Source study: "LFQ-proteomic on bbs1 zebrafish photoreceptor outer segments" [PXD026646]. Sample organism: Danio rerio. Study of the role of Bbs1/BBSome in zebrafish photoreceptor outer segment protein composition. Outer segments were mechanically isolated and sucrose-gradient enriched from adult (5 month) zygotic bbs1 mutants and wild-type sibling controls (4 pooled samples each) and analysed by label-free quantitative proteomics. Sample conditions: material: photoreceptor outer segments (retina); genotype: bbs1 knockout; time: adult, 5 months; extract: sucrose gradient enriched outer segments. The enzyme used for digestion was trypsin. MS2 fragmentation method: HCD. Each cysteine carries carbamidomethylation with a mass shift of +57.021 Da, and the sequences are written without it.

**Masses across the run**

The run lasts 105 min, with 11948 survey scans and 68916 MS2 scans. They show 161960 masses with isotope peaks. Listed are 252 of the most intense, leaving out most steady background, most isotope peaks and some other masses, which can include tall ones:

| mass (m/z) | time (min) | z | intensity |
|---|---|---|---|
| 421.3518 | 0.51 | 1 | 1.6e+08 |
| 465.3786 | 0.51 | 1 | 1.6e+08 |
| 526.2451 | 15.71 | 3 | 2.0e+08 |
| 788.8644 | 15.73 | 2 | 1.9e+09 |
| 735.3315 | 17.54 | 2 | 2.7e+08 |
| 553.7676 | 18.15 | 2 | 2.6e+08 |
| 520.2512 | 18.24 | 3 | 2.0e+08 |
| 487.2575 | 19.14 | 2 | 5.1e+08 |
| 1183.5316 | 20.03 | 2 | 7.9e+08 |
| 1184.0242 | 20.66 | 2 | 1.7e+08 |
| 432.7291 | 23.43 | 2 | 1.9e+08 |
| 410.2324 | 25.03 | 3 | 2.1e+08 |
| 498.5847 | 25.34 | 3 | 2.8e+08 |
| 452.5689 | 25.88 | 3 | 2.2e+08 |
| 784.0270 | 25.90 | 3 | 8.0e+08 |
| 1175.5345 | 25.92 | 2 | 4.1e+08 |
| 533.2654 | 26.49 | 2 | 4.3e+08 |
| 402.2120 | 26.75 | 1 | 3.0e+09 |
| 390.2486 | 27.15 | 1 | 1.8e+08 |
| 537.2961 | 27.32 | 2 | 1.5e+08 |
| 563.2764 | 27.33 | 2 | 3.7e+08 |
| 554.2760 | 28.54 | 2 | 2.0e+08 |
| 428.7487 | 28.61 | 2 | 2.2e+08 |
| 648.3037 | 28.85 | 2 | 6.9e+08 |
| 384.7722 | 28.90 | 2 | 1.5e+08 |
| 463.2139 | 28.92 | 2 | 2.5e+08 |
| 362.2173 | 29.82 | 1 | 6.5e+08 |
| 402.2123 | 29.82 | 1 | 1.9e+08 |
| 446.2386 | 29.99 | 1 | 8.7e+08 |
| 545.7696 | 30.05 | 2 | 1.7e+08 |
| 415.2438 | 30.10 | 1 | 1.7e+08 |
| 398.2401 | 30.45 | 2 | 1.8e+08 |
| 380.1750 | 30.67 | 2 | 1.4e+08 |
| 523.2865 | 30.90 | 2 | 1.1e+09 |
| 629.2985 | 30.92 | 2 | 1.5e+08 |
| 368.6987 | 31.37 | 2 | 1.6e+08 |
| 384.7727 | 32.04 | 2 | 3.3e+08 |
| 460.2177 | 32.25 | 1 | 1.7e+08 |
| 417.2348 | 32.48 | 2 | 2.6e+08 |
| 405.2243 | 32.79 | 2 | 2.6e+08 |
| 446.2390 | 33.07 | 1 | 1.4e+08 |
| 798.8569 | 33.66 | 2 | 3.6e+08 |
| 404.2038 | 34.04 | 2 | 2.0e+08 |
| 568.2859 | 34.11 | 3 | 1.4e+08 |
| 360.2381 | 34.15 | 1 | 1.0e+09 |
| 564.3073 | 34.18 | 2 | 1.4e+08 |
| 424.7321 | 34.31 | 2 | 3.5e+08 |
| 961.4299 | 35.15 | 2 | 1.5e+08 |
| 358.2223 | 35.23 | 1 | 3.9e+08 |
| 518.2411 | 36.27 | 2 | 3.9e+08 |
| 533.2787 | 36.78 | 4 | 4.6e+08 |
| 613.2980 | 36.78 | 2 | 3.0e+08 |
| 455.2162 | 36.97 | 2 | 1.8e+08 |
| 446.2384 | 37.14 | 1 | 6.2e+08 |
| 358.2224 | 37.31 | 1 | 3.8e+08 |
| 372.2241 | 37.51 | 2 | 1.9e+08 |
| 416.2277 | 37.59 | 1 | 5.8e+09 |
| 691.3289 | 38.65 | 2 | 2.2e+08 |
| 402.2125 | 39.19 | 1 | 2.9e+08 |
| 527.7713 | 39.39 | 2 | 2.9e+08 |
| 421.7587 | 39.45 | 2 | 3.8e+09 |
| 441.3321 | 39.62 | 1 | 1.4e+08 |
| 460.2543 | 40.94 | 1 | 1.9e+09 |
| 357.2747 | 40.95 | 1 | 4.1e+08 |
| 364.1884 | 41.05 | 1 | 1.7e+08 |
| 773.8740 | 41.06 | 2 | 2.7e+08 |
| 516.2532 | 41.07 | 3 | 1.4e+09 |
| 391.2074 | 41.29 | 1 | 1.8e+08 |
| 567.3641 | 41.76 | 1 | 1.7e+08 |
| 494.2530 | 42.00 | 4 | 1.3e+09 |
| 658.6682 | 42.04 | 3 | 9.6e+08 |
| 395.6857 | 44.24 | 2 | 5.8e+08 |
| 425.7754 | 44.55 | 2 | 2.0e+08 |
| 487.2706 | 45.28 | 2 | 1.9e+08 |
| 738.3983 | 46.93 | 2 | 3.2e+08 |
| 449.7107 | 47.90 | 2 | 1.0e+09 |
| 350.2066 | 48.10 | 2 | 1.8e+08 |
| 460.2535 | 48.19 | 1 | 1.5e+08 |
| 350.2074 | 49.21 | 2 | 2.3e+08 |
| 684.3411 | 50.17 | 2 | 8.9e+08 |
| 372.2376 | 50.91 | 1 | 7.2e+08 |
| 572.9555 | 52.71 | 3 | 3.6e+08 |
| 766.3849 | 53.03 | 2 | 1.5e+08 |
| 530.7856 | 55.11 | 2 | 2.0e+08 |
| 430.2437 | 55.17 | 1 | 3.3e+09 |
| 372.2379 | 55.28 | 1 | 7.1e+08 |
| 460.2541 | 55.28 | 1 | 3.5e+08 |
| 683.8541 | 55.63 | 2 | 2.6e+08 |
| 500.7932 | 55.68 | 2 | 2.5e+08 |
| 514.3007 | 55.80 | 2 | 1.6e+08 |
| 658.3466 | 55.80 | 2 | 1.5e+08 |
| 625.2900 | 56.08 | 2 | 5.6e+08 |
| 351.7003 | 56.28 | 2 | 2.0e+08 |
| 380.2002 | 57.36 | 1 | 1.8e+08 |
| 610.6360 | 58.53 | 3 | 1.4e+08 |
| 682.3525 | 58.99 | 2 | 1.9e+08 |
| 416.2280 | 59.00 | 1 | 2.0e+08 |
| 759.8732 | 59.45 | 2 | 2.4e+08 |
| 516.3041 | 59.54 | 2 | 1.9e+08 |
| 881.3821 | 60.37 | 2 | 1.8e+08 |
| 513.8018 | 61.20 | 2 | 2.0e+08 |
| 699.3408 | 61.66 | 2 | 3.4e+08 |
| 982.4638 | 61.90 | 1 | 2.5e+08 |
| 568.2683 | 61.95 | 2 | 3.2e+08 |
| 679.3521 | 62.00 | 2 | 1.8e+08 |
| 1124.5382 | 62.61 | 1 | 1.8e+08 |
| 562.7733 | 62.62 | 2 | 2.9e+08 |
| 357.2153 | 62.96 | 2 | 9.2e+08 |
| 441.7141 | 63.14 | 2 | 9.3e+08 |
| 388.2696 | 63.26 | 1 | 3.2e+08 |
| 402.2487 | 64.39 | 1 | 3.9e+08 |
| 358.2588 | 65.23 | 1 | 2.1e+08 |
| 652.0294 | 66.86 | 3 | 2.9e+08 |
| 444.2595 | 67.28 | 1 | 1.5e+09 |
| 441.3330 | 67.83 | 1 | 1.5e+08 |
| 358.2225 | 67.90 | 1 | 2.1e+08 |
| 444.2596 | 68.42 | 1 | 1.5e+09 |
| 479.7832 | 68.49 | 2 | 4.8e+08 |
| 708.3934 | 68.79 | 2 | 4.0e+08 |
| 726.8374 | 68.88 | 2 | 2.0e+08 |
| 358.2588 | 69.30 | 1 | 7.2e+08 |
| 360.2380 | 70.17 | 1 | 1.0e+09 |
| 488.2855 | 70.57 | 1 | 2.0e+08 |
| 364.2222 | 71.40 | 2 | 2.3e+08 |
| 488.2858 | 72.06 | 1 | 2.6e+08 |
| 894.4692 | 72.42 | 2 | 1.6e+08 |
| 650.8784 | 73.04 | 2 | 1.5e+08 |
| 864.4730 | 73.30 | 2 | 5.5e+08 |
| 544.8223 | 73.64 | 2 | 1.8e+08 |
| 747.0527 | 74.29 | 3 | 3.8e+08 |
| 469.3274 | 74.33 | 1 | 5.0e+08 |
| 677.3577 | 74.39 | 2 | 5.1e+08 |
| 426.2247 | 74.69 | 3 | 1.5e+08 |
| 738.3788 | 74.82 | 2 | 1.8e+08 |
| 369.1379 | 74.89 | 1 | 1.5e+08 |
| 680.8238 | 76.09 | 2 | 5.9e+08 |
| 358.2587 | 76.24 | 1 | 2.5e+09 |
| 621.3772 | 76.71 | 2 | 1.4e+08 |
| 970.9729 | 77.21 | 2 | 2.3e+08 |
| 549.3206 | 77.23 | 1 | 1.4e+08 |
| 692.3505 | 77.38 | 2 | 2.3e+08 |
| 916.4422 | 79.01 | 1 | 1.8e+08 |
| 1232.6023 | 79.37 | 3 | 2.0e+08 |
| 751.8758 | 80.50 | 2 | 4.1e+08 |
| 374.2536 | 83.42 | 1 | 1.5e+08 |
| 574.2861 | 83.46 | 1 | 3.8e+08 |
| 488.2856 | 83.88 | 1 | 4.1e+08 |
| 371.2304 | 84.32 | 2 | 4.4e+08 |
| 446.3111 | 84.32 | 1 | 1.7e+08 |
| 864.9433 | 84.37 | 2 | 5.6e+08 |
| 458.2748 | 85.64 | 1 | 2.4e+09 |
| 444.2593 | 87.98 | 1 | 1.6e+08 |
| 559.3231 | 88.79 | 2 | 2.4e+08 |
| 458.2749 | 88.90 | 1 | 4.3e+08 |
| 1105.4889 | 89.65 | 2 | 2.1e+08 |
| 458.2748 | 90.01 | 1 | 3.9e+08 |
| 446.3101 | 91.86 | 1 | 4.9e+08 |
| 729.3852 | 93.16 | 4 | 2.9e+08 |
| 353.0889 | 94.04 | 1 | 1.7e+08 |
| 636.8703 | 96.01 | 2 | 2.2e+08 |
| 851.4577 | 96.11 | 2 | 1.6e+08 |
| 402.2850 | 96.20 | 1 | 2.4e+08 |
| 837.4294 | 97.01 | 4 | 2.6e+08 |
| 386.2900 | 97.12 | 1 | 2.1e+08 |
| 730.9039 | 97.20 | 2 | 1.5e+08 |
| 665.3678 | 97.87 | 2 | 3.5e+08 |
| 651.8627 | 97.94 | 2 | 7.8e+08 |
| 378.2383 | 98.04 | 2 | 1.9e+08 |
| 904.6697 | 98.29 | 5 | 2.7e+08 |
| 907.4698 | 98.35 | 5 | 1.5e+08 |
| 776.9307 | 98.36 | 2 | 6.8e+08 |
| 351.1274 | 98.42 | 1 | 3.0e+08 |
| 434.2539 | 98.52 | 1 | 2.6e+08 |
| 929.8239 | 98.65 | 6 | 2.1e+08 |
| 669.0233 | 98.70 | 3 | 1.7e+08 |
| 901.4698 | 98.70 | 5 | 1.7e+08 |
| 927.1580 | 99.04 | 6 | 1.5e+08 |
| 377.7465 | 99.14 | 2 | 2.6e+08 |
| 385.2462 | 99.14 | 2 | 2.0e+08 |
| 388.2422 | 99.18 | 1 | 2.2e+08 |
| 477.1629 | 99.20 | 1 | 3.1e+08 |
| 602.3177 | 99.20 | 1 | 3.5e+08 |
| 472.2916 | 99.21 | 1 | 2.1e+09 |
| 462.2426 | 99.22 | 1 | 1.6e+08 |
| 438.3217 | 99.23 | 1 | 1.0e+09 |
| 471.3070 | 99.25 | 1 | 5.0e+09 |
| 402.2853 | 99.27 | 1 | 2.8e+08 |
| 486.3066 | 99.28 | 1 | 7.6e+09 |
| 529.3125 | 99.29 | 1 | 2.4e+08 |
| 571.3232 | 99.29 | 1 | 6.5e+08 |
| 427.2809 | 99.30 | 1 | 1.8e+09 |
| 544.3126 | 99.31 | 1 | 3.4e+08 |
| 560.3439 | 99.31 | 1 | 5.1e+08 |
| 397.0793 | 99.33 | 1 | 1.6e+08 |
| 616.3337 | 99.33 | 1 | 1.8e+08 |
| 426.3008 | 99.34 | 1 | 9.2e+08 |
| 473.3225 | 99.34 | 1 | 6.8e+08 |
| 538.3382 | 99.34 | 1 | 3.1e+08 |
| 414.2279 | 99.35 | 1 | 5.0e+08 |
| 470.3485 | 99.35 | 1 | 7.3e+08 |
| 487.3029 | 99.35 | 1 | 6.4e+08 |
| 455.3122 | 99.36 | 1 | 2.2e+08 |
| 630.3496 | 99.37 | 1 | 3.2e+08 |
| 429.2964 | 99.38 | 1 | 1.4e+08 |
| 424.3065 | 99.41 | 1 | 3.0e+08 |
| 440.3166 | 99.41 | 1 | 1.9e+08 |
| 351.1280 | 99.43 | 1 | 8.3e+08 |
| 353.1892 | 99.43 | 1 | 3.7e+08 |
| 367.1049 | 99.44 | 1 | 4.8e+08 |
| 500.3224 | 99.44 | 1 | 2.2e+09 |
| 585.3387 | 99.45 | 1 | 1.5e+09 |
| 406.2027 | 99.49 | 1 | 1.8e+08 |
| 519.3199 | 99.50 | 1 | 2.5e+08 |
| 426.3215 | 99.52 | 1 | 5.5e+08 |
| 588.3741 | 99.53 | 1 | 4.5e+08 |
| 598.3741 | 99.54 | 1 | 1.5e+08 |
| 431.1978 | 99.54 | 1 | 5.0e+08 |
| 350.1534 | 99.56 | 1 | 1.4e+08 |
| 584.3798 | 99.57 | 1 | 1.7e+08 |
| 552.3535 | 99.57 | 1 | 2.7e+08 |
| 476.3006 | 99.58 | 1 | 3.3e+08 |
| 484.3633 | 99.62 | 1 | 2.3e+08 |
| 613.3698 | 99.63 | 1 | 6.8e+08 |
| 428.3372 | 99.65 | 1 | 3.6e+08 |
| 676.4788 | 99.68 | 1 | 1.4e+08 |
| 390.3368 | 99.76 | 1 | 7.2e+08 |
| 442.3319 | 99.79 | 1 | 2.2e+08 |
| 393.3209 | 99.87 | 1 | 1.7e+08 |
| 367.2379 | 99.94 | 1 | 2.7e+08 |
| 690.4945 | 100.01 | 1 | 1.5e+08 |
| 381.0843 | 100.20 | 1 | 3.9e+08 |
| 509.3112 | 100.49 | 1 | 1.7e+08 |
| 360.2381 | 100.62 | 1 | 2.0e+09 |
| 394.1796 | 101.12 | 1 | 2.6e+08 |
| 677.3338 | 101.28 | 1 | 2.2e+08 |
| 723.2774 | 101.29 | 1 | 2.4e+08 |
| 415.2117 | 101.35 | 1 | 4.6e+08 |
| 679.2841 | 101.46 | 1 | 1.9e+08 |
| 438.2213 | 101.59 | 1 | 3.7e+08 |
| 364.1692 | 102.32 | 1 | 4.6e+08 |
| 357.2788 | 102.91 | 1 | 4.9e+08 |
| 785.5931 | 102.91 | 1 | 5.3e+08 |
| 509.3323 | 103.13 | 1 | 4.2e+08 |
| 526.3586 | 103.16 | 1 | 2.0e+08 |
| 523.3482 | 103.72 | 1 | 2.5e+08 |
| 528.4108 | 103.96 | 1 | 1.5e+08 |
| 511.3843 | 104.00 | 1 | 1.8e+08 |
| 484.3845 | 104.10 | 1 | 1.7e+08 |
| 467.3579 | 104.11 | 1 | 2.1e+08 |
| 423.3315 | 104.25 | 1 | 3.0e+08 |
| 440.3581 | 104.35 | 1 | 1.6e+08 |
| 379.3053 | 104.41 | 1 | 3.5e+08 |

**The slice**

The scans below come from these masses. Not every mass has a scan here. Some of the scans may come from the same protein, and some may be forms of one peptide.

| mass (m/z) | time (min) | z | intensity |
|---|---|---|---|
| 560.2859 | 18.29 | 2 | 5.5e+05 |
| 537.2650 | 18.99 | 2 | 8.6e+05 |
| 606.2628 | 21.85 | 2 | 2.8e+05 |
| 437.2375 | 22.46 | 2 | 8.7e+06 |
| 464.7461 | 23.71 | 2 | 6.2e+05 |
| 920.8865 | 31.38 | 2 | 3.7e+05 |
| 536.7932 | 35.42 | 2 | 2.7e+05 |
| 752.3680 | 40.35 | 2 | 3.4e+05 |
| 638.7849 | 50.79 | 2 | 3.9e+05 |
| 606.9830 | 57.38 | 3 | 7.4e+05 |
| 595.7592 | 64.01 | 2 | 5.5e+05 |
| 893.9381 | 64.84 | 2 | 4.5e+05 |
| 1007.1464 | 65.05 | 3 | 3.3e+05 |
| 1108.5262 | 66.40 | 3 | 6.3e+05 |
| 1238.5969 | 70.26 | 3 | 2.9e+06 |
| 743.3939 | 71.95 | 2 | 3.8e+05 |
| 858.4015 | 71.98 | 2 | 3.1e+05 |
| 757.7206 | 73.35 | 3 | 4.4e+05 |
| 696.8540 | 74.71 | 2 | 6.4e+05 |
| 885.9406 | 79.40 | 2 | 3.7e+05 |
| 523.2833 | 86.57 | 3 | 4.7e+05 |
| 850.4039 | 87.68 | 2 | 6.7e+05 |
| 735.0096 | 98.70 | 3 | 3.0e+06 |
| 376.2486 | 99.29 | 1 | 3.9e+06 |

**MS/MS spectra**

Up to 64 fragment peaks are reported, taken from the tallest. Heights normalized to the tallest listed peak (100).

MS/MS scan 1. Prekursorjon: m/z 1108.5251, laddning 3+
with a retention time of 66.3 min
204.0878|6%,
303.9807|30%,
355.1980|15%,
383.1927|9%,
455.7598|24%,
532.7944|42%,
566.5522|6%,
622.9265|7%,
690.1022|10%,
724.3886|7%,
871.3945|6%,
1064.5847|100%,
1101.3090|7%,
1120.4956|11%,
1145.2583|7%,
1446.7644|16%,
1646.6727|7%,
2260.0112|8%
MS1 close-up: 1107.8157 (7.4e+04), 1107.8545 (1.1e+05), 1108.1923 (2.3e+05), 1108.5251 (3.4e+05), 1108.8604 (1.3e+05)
Peptide call: AFNGHGDGPSSTDQQFQTPEGVPGPPTNVNIR selected as M+2, 0.60
From: Neural cell adhesion molecule L1 (nrcama, A0A8M3AYL8), if the peptide is right
Matched peaks: 1064.5847 (y(10)), 532.7944 (y(10)^2), 455.7598 (y(8)^2), 1446.7644 (y(14)), 1120.4956 (b(22)-H2O^2), 383.1927 (int. PEGV), 1646.6727 (b(16))

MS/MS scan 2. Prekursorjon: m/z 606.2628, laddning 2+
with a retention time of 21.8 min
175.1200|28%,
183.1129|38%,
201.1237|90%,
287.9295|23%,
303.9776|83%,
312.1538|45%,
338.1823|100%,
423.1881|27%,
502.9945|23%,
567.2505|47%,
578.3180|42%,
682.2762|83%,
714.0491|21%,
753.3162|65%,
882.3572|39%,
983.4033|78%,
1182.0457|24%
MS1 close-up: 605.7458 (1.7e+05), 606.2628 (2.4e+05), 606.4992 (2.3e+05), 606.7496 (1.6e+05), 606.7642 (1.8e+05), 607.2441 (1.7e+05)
Peptide call: EVTEADGGDYR, 0.99
From: Neural cell adhesion molecule L1 (nrcama, A0A8M3AYL8)
Matched peaks: 338.1823 (y(2)), 201.1237 (a(2)), 682.2762 (y(6)), 983.4033 (y(9)), 753.3162 (y(7)), 567.2505 (y(5)), 312.1538 (b(3)-H2O), 882.3572 (y(8)), 175.1200 (y(1))

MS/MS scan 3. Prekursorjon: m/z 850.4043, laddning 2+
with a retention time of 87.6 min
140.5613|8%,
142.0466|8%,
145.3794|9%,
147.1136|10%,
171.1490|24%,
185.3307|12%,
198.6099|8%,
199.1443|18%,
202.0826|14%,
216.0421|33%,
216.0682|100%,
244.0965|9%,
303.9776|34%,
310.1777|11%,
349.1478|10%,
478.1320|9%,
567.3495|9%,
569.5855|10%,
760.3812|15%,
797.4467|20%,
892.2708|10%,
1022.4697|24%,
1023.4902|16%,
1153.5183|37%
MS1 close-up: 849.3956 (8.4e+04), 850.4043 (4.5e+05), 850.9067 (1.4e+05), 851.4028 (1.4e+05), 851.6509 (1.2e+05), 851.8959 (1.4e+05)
Peptide call: VVSNFMDFDDNGVLK, 0.90
From: Cytosolic 5'-nucleotidase 3 (nt5c3, Q7SYN4)
Matched peaks: 1153.5183 (y(10)), 171.1490 (a(2)), 1022.4697 (y(9)), 199.1443 (b(2)), 760.3812 (y(7)), 147.1136 (y(1)), 349.1478 (int. SNF)

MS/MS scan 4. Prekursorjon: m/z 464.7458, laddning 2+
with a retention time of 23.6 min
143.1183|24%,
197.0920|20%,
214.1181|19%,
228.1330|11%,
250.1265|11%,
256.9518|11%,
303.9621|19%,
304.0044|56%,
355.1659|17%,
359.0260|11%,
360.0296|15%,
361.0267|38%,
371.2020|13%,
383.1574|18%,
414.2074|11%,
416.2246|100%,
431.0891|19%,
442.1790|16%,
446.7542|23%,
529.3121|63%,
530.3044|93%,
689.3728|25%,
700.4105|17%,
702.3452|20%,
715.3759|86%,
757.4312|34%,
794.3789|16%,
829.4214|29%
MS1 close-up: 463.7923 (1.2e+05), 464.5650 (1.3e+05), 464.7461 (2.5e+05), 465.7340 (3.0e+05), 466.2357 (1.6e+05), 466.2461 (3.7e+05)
Peptide call: VNGELPSGR, 0.99
From: Neural cell adhesion molecule L1 (nrcama, A0A8M3AYL8)
Matched peaks: 416.2246 (y(4)), 715.3759 (y(7)), 529.3121 (y(5)), 829.4214 (y(8)), 197.0920 (b(2)-NH3), 214.1181 (b(2)), 383.1574 (b(4)-NH3)

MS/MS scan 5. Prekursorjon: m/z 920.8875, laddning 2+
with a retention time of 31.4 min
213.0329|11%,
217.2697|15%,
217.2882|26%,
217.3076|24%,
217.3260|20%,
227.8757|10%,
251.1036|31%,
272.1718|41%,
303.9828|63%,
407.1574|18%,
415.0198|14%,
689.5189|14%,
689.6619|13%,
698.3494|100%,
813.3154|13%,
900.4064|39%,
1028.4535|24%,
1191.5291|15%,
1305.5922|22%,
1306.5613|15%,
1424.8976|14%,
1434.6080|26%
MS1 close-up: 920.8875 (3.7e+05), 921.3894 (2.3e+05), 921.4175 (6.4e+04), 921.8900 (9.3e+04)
Peptide call: DYQENYQSDPEAEPR, 0.99
From: Y-box-binding protein 1 (ybx1, B5DE31)
Matched peaks: 698.3494 (y(6)), 272.1718 (y(2)), 900.4064 (y(8)), 251.1036 (a(2)), 1434.6080 (y(12)), 1028.4535 (y(9)), 1305.5922 (y(11)), 407.1574 (b(3)), 1191.5291 (y(10)), 813.3154 (b(6))

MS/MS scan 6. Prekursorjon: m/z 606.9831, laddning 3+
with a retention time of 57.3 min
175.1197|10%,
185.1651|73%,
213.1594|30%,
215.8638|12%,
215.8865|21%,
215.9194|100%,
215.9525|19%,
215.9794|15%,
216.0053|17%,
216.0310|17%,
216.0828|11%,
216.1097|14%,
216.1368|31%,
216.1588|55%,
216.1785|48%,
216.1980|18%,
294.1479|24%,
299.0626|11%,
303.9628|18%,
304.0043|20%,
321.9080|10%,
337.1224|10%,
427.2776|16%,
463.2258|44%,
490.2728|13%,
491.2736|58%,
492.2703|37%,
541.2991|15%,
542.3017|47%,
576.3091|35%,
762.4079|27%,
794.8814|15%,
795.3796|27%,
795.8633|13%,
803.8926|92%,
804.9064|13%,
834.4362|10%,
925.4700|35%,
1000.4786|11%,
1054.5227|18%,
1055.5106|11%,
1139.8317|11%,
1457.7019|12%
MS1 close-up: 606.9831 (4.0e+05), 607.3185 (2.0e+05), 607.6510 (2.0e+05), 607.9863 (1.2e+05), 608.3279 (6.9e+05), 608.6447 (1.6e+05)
Peptide call: VLTSLNHEYSVISNSR, 0.90
From: Neural cell adhesion molecule L1 (nrcama, A0A8M3AYL8)
Matched peaks: 803.8926 (y(14)^2), 185.1651 (a(2)), 463.2258 (y(4)), 576.3091 (y(5)), 925.4700 (y(8)), 213.1594 (b(2)), 762.4079 (y(7)), 795.3796 (y(14)-NH3^2), 1054.5227 (y(9)), 794.8814 (y(14)-H2O^2), 175.1197 (y(1))

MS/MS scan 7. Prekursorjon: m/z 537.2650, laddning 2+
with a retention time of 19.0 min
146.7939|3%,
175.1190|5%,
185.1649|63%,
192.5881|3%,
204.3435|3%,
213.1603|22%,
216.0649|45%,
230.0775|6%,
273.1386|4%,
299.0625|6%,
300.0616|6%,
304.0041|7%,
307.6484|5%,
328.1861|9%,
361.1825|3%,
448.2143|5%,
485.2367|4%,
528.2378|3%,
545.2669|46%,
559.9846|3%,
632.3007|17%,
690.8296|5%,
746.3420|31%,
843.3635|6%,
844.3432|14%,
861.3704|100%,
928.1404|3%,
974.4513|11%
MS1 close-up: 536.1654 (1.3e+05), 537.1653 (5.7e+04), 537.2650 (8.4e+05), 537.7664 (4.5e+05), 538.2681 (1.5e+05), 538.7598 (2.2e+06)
Peptide call: VLDNSPSGER, 0.99
From: Neural cell adhesion molecule L1 (nrcama, A0A8M3AYL8)
Matched peaks: 861.3704 (y(8)), 185.1649 (a(2)), 545.2669 (y(5)), 746.3420 (y(7)), 213.1603 (b(2)), 632.3007 (y(6)), 844.3432 (y(8)-NH3), 974.4513 (y(9)), 328.1861 (b(3)), 843.3635 (y(8)-H2O), 230.0775 (int. DN), 307.6484 (y(6)-H2O^2), 175.1190 (y(1)), 448.2143 (y(4)), 273.1386 (y(5)^2), 528.2378 (y(5)-NH3), 361.1825 (y(3))

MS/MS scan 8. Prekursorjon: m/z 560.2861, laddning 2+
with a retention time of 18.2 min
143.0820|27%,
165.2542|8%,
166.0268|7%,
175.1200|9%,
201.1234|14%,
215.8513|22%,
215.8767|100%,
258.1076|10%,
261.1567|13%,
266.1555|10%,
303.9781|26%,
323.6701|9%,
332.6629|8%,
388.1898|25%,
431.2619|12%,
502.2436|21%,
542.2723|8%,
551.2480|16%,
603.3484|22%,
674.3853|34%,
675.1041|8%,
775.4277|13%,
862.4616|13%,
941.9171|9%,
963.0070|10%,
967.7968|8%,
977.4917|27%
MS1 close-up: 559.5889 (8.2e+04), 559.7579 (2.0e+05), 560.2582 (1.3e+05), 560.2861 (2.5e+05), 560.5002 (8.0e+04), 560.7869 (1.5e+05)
Peptide call: AADSTATAAVNK, 0.99
From: Huntingtin (htt, A0A8M3AIT6)
Matched peaks: 674.3853 (y(7)), 977.4917 (y(10)), 143.0820 (b(2)), 603.3484 (y(6)), 862.4616 (y(9)), 775.4277 (y(8)), 261.1567 (y(2)), 431.2619 (y(4)), 258.1076 (b(3))

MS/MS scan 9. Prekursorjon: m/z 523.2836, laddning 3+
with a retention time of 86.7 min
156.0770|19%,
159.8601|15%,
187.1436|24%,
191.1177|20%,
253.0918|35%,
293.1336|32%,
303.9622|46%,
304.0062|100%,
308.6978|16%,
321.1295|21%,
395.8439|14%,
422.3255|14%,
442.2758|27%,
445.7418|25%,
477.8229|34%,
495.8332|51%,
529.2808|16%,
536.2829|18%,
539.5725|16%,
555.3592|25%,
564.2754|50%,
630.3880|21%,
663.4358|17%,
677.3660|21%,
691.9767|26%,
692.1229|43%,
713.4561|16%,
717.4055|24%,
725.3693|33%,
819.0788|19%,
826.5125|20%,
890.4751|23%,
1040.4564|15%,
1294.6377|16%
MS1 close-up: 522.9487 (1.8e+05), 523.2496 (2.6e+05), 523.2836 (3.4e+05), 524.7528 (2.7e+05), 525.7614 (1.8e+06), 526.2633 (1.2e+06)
Peptide call: HDPTLIPSM[+15.9949]IWLK selected as M+1, 0.60
From: Neural cell adhesion molecule L1 (nrcama, A0A8M3AYL8), if the peptide is right
Matched peaks: 564.2754 (b(5)), 253.0918 (b(2)), 445.7418 (y(7)^2), 890.4751 (y(7)), 536.2829 (a(5))

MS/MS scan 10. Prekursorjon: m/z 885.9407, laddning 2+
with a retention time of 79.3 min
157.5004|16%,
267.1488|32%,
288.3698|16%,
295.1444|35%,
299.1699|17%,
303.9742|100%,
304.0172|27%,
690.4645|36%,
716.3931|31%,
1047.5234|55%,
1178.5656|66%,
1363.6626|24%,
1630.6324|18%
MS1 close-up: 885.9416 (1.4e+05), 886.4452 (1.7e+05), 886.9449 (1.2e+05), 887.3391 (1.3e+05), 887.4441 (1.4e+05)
Peptide call: FFLNAMTETGSGPAVTK, 0.90
From: Neural cell adhesion molecule L1 (nrcama, A0A8M3AYL8)
Matched peaks: 1178.5656 (y(12)), 1047.5234 (y(11)), 295.1444 (b(2)), 267.1488 (a(2)), 716.3931 (y(8)), 1363.6626 (y(14)), 299.1699 (int. LNA)

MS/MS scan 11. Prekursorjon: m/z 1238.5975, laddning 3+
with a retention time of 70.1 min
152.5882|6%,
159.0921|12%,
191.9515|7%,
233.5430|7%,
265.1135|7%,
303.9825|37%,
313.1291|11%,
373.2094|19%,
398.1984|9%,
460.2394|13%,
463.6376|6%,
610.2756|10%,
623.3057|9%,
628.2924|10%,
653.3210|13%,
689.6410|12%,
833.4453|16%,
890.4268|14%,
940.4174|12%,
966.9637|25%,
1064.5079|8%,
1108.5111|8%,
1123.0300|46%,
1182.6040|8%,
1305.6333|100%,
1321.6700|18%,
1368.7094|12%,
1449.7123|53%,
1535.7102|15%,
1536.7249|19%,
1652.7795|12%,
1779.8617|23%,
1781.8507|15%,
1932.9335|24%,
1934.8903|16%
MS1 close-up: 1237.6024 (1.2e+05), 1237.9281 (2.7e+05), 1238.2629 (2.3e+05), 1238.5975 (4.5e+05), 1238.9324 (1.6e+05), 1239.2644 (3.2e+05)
Peptide call: unknown

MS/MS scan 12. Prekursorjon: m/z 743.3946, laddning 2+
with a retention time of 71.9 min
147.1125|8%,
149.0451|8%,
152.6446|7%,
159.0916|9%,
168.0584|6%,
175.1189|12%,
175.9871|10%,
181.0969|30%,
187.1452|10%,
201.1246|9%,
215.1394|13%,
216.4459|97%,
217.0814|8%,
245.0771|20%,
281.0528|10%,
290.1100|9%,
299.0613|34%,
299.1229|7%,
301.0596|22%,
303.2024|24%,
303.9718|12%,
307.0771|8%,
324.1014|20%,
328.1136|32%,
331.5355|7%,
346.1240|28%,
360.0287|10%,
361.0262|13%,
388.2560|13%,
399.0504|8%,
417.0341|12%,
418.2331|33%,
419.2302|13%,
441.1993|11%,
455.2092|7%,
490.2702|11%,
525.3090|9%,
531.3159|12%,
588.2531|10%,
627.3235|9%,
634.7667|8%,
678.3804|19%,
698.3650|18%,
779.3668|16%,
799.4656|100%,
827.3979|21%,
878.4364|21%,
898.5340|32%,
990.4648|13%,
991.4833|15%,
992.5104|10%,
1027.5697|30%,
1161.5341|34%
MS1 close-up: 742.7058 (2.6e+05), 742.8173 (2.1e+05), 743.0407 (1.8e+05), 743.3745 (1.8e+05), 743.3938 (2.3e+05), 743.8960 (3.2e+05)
Peptide call: DETLEVPNSILQK, 0.99
From: Cytosolic 5'-nucleotidase 3 (nt5c3, Q7SYN4)
Matched peaks: 799.4656 (y(7)), 328.1136 (b(3)-H2O), 898.5340 (y(8)), 1027.5697 (y(9)), 346.1240 (b(3)), 245.0771 (b(2)), 388.2560 (y(3)), 441.1993 (b(4)-H2O), 588.2531 (b(5)), 217.0814 (a(2)), 147.1125 (y(1))

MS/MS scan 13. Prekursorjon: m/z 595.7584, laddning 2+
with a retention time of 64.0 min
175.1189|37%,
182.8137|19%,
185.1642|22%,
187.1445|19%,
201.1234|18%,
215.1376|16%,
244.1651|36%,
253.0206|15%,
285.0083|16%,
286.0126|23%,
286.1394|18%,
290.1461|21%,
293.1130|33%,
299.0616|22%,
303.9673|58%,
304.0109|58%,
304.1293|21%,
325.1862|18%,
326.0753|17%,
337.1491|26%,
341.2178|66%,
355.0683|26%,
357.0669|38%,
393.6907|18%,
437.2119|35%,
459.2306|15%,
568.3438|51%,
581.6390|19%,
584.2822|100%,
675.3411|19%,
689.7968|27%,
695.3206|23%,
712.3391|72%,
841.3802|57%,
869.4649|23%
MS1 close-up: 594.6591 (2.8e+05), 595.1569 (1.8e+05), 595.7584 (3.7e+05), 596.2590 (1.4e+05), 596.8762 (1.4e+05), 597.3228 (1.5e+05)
Peptide call: EGYEQFFDR, 0.98
From: Cytosolic 5'-nucleotidase 3 (nt5c3, Q7SYN4)
Matched peaks: 584.2822 (y(4)), 712.3391 (y(5)), 841.3802 (y(6)), 175.1189 (y(1)), 437.2119 (y(3)), 695.3206 (y(5)-NH3), 290.1461 (y(2))

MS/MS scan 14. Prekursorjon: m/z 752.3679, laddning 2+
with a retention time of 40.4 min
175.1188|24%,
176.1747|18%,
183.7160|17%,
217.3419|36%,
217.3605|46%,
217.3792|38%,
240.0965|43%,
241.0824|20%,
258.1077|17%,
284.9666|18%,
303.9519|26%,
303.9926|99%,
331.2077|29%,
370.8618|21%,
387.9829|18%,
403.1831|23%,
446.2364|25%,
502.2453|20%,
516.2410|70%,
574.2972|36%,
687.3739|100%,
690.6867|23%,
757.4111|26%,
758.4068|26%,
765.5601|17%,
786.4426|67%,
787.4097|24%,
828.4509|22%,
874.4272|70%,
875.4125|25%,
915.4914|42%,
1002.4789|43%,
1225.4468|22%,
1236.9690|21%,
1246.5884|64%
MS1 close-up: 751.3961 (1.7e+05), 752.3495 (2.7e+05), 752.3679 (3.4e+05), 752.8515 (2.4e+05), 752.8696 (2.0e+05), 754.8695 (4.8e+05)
Peptide call: VSSDLQSTGLPEDR, 0.90
From: Oxidoreductase NAD-binding domain-containing protein 1 (oxnad1, A3KP77)
Matched peaks: 874.4272 (y(8)), 516.2410 (y(4)), 1002.4789 (y(9)), 875.4125 (b(9)), 175.1188 (y(1)), 403.1831 (int. SSDL), 502.2453 (b(5))
Probable co-eluting peptide: EQSDEEVLQDGVR (2+, m/z 752.35): 258.1077 (b(2)), 331.2077 (y(3)), 446.2364 (y(4)), 574.2972 (y(5)), 687.3739 (y(6)), 786.4426 (y(7)), 915.4914 (y(8)), 1246.5884 (y(11))

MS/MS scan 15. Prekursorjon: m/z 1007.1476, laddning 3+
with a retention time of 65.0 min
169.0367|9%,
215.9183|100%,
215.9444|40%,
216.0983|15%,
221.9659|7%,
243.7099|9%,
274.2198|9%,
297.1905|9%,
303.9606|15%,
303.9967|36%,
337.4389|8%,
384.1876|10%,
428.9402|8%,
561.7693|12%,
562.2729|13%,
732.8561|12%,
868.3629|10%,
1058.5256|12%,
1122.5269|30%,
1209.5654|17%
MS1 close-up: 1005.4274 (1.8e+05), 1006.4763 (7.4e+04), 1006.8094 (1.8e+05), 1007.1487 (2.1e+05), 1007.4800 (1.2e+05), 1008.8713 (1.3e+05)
Peptide call: TNPAKPDVNPSDVEVSGTSPDTM[+15.9949]TISWR selected as M+2, 0.60
From: Neural cell adhesion molecule L1 (nrcama, A0A8M3AYL8), if the peptide is right
Matched peaks: 1122.5269 (y(9)), 1209.5654 (y(10)), 216.0983 (b(2)), 562.2729 (y(9)^2 M+1), 561.7693 (y(9)^2), 1058.5256 (y(9)-CH4SO), 732.8561 (b(14)^2), 384.1876 (b(4)), 297.1905 (int. PAK)

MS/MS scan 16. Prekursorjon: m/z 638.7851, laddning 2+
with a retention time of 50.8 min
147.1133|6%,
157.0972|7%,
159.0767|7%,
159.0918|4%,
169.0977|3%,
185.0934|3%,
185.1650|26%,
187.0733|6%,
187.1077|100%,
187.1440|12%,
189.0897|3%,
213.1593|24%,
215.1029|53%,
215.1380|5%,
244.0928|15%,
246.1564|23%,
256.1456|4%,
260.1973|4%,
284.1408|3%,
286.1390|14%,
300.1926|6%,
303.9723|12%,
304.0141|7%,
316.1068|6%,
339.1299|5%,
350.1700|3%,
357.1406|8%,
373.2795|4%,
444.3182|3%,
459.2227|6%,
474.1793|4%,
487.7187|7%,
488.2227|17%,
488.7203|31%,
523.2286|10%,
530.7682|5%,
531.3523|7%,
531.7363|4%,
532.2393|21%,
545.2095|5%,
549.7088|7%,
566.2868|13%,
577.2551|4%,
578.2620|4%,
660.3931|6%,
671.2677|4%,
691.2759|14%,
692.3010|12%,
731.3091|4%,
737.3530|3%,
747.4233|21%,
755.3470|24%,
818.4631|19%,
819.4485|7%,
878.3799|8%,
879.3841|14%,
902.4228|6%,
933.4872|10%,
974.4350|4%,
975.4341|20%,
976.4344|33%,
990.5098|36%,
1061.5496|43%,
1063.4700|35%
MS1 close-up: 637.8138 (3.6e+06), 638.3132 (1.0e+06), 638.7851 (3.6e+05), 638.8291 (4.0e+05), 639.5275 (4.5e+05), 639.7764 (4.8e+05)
Peptide call: DASTFPIAGTHC, 0.90
From: Prosaposin receptor GPR37 (gpr37a, A0AC58IYP8)
Matched peaks: 755.3470 (y(7)), 357.1406 (b(4)-H2O), 159.0767 (a(2)), 187.0733 (b(2)), 902.4228 (y(8)), 316.1068 (y(2)), 545.2095 (y(5)), 474.1793 (y(4)), 737.3530 (y(7)-H2O)
Probable co-eluting peptide: DVAGDASESALLK (2+, m/z 638.33): 147.1133 (y(1)), 215.1029 (b(2)), 260.1973 (y(2)), 286.1390 (b(3)), 373.2795 (y(3)), 444.3182 (y(4)), 531.3523 (y(5)), 660.3931 (y(6)), 747.4233 (y(7)), 818.4631 (y(8)), 933.4872 (y(9)), 990.5098 (y(10)), 1061.5496 (y(11))

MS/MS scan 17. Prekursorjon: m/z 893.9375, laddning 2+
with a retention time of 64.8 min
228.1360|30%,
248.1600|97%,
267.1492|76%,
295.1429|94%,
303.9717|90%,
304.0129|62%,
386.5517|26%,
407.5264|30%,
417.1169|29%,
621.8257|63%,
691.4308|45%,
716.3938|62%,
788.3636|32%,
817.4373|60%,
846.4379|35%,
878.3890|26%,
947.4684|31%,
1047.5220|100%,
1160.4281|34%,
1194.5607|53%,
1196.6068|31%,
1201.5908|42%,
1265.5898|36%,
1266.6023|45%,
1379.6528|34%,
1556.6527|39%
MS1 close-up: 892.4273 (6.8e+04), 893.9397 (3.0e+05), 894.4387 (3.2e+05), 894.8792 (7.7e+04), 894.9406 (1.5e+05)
Relative to scan 10, the neutral mass is about 15.99 Da heavier. Recurring here: that scan's b(2), y(8) and y(11). Moved by the same mass: scan 10's y(12) to 1194.5607, y(14) to 1379.6528.
Peptide call: FFLNAM[+15.9949]TETGSGPAVTK, 0.99
From: Neural cell adhesion molecule L1 (nrcama, A0A8M3AYL8)
Matched peaks: 1047.5220 (y(11)), 248.1600 (y(2)), 295.1429 (b(2)), 267.1492 (a(2)), 716.3938 (y(8)), 817.4373 (y(9)), 1194.5607 (y(12)), 1266.6023 (y(13) M+1), 1265.5898 (y(13)), 1379.6528 (y(14))

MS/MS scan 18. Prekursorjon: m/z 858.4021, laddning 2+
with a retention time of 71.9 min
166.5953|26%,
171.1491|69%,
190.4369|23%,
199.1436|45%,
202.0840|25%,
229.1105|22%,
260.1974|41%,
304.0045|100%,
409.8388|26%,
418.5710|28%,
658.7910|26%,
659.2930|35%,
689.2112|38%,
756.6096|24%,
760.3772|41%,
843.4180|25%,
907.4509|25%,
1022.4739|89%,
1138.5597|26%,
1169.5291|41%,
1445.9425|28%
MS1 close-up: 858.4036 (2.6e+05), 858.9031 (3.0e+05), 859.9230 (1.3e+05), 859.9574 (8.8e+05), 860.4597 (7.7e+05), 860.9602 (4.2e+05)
Compared with scan 3, the neutral mass is about 16.00 Da heavier. The peaks in common include scan 3's b(2), y(7) and y(9). Moved by the same mass: scan 3's y(10) to 1169.5291.
Peptide call: VVSNFM[+15.9949]DFDDNGVLK, 0.99
From: Cytosolic 5'-nucleotidase 3 (nt5c3, Q7SYN4)
Matched peaks: 1022.4739 (y(9)), 171.1491 (a(2)), 199.1436 (b(2)), 760.3772 (y(7)), 260.1974 (y(2)), 1169.5291 (y(10)), 659.2930 (y(11)^2 M+1), 658.7910 (y(11)^2), 907.4509 (y(8))

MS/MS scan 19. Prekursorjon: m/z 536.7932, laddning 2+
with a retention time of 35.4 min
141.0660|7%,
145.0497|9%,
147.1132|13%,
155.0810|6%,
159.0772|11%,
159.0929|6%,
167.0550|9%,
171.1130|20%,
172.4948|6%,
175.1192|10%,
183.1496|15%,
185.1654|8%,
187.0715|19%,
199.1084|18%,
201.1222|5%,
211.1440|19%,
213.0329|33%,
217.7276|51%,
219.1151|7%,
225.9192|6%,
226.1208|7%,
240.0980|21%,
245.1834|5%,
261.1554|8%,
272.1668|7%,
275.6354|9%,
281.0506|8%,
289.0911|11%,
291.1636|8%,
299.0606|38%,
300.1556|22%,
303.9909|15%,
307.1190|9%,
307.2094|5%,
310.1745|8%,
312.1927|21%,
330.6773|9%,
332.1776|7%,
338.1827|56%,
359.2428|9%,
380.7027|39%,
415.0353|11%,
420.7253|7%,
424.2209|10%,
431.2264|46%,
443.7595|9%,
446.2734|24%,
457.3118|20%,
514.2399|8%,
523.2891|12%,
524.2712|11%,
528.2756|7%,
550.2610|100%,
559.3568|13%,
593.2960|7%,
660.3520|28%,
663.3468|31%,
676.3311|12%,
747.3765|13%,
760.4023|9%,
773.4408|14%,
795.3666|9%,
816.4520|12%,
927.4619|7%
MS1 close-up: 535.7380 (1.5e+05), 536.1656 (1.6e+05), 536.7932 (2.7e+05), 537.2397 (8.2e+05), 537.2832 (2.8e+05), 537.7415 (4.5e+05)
Peptide call: GELIHVYNK, 0.99
From: Cytosolic 5'-nucleotidase 3 (nt5c3, Q7SYN4)
Matched peaks: 660.3520 (y(5)), 300.1556 (b(3)), 187.0715 (b(2)), 773.4408 (y(6)), 147.1132 (y(1)), 523.2891 (y(4)), 159.0772 (a(2)), 424.2209 (y(3)), 443.7595 (y(7)^2), 330.6773 (y(5)^2), 261.1554 (y(2)), 528.2756 (parent-NH3^2)

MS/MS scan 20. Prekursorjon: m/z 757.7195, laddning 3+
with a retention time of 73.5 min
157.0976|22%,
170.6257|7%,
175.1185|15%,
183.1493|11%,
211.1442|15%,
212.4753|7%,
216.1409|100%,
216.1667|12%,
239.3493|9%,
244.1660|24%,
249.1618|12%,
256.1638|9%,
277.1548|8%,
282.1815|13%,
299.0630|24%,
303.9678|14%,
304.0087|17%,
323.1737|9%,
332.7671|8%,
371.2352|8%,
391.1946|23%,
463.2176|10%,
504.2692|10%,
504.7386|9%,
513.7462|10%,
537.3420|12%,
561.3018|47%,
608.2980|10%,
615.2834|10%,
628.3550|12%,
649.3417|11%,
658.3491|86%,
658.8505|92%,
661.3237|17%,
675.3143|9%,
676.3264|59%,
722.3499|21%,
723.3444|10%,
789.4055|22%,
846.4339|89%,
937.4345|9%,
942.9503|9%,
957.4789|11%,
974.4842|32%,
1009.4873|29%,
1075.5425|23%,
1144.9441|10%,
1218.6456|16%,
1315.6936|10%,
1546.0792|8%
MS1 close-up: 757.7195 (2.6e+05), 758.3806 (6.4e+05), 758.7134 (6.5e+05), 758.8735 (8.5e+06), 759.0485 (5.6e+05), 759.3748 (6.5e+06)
Peptide call: GVVPLPGTN[+0.9840]GETATQGLDGLSER selected as M+2, 0.85
From: Fructose-bisphosphate aldolase C-A (aldoca, Q4KMC8)
Matched peaks: 846.4339 (y(8)), 676.3264 (y(6)), 561.3018 (y(5)), 974.4842 (y(9)), 391.1946 (y(3)), 1075.5425 (y(10)), 157.0976 (b(2)), 789.4055 (y(7)), 175.1185 (y(1)), 957.4789 (y(9)-NH3), 504.2692 (y(4)), 256.1638 (b(3))

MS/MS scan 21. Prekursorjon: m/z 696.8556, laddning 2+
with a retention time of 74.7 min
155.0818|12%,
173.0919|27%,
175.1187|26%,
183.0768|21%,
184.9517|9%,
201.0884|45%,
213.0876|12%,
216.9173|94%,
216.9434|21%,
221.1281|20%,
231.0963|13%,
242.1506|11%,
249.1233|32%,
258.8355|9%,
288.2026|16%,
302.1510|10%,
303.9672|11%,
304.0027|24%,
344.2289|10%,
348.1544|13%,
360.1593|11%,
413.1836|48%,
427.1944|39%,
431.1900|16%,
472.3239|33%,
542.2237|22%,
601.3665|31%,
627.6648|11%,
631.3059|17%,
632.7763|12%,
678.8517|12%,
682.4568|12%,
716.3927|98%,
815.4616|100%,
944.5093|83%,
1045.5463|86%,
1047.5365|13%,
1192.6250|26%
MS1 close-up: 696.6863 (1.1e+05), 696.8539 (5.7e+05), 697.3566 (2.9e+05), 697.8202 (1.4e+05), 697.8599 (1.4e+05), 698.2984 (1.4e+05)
Peptide call: EAFTEVDEALIR, 0.99
From: Neural cell adhesion molecule L1 (nrcama, A0A8M3AYL8)
Matched peaks: 815.4616 (y(7)), 716.3927 (y(6)), 1045.5463 (y(9)), 944.5093 (y(8)), 201.0884 (b(2)), 472.3239 (y(4)), 249.1233 (int. FT), 601.3665 (y(5)), 173.0919 (a(2)), 175.1187 (y(1)), 1192.6250 (y(10)), 183.0768 (b(2)-H2O), 221.1281 (int. FT-CO), 431.1900 (b(4)-H2O), 288.2026 (y(2)), 348.1544 (b(3)), 231.0963 (int. TE), 213.0876 (int. TE-H2O)

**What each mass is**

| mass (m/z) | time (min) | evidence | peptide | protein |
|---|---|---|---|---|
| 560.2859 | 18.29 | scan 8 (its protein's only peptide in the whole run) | AADSTATAAVNK | htt (rests on one peptide) |
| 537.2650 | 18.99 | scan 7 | VLDNSPSGER | nrcama |
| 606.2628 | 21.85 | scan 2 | EVTEADGGDYR | nrcama |
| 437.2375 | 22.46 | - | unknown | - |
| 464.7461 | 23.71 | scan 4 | VNGELPSGR | nrcama |
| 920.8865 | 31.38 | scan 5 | DYQENYQSDPEAEPR | ybx1 |
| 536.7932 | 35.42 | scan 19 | GELIHVYNK | nt5c3 |
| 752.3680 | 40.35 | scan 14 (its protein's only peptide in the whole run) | VSSDLQSTGLPEDR | oxnad1 (rests on one peptide) |
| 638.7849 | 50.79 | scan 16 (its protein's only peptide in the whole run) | DASTFPIAGTHC | gpr37a (rests on one peptide) |
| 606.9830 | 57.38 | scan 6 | VLTSLNHEYSVISNSR | nrcama |
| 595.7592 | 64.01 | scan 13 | EGYEQFFDR | nt5c3 |
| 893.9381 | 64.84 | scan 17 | FFLNAM[+15.9949]TETGSGPAVTK | nrcama |
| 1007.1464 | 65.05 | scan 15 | TNPAKPDVNPSDVEVSGTSPDTM[+15.9949]TISWR selected as M+2 (uncertain) | nrcama, if the peptide is right |
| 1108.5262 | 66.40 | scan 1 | AFNGHGDGPSSTDQQFQTPEGVPGPPTNVNIR selected as M+2 (uncertain) | nrcama, if the peptide is right |
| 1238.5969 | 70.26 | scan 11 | unknown | - |
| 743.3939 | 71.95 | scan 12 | DETLEVPNSILQK | nt5c3 |
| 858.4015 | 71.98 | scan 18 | VVSNFM[+15.9949]DFDDNGVLK | nt5c3 |
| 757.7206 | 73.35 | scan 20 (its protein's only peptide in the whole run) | GVVPLPGTN[+0.9840]GETATQGLDGLSER selected as M+2 | aldoca (rests on one peptide) |
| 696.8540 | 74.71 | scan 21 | EAFTEVDEALIR | nrcama |
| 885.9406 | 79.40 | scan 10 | FFLNAMTETGSGPAVTK | nrcama |
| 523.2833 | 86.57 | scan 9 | HDPTLIPSM[+15.9949]IWLK selected as M+1 (uncertain) | nrcama, if the peptide is right |
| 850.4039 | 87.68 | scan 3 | VVSNFMDFDDNGVLK | nt5c3 |
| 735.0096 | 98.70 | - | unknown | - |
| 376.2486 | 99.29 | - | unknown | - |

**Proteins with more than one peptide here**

- Scans 2, 4, 6, 7, 10, 17 and 21: 6 peptides of Neural cell adhesion molecule L1 (nrcama, A0A8M3AYL8). These scans cover residues 237-246, 287-295, 309-319, 436-451 and 1004-1032 of its 1304 residues. Scans 1, 9 and 15 may belong here too.
- Scans 3, 12, 13, 18 and 19: 4 peptides of Cytosolic 5'-nucleotidase 3 (nt5c3, Q7SYN4). These scans cover residues 133-141, 176-190, 194-202 and 272-284 of its 286 residues.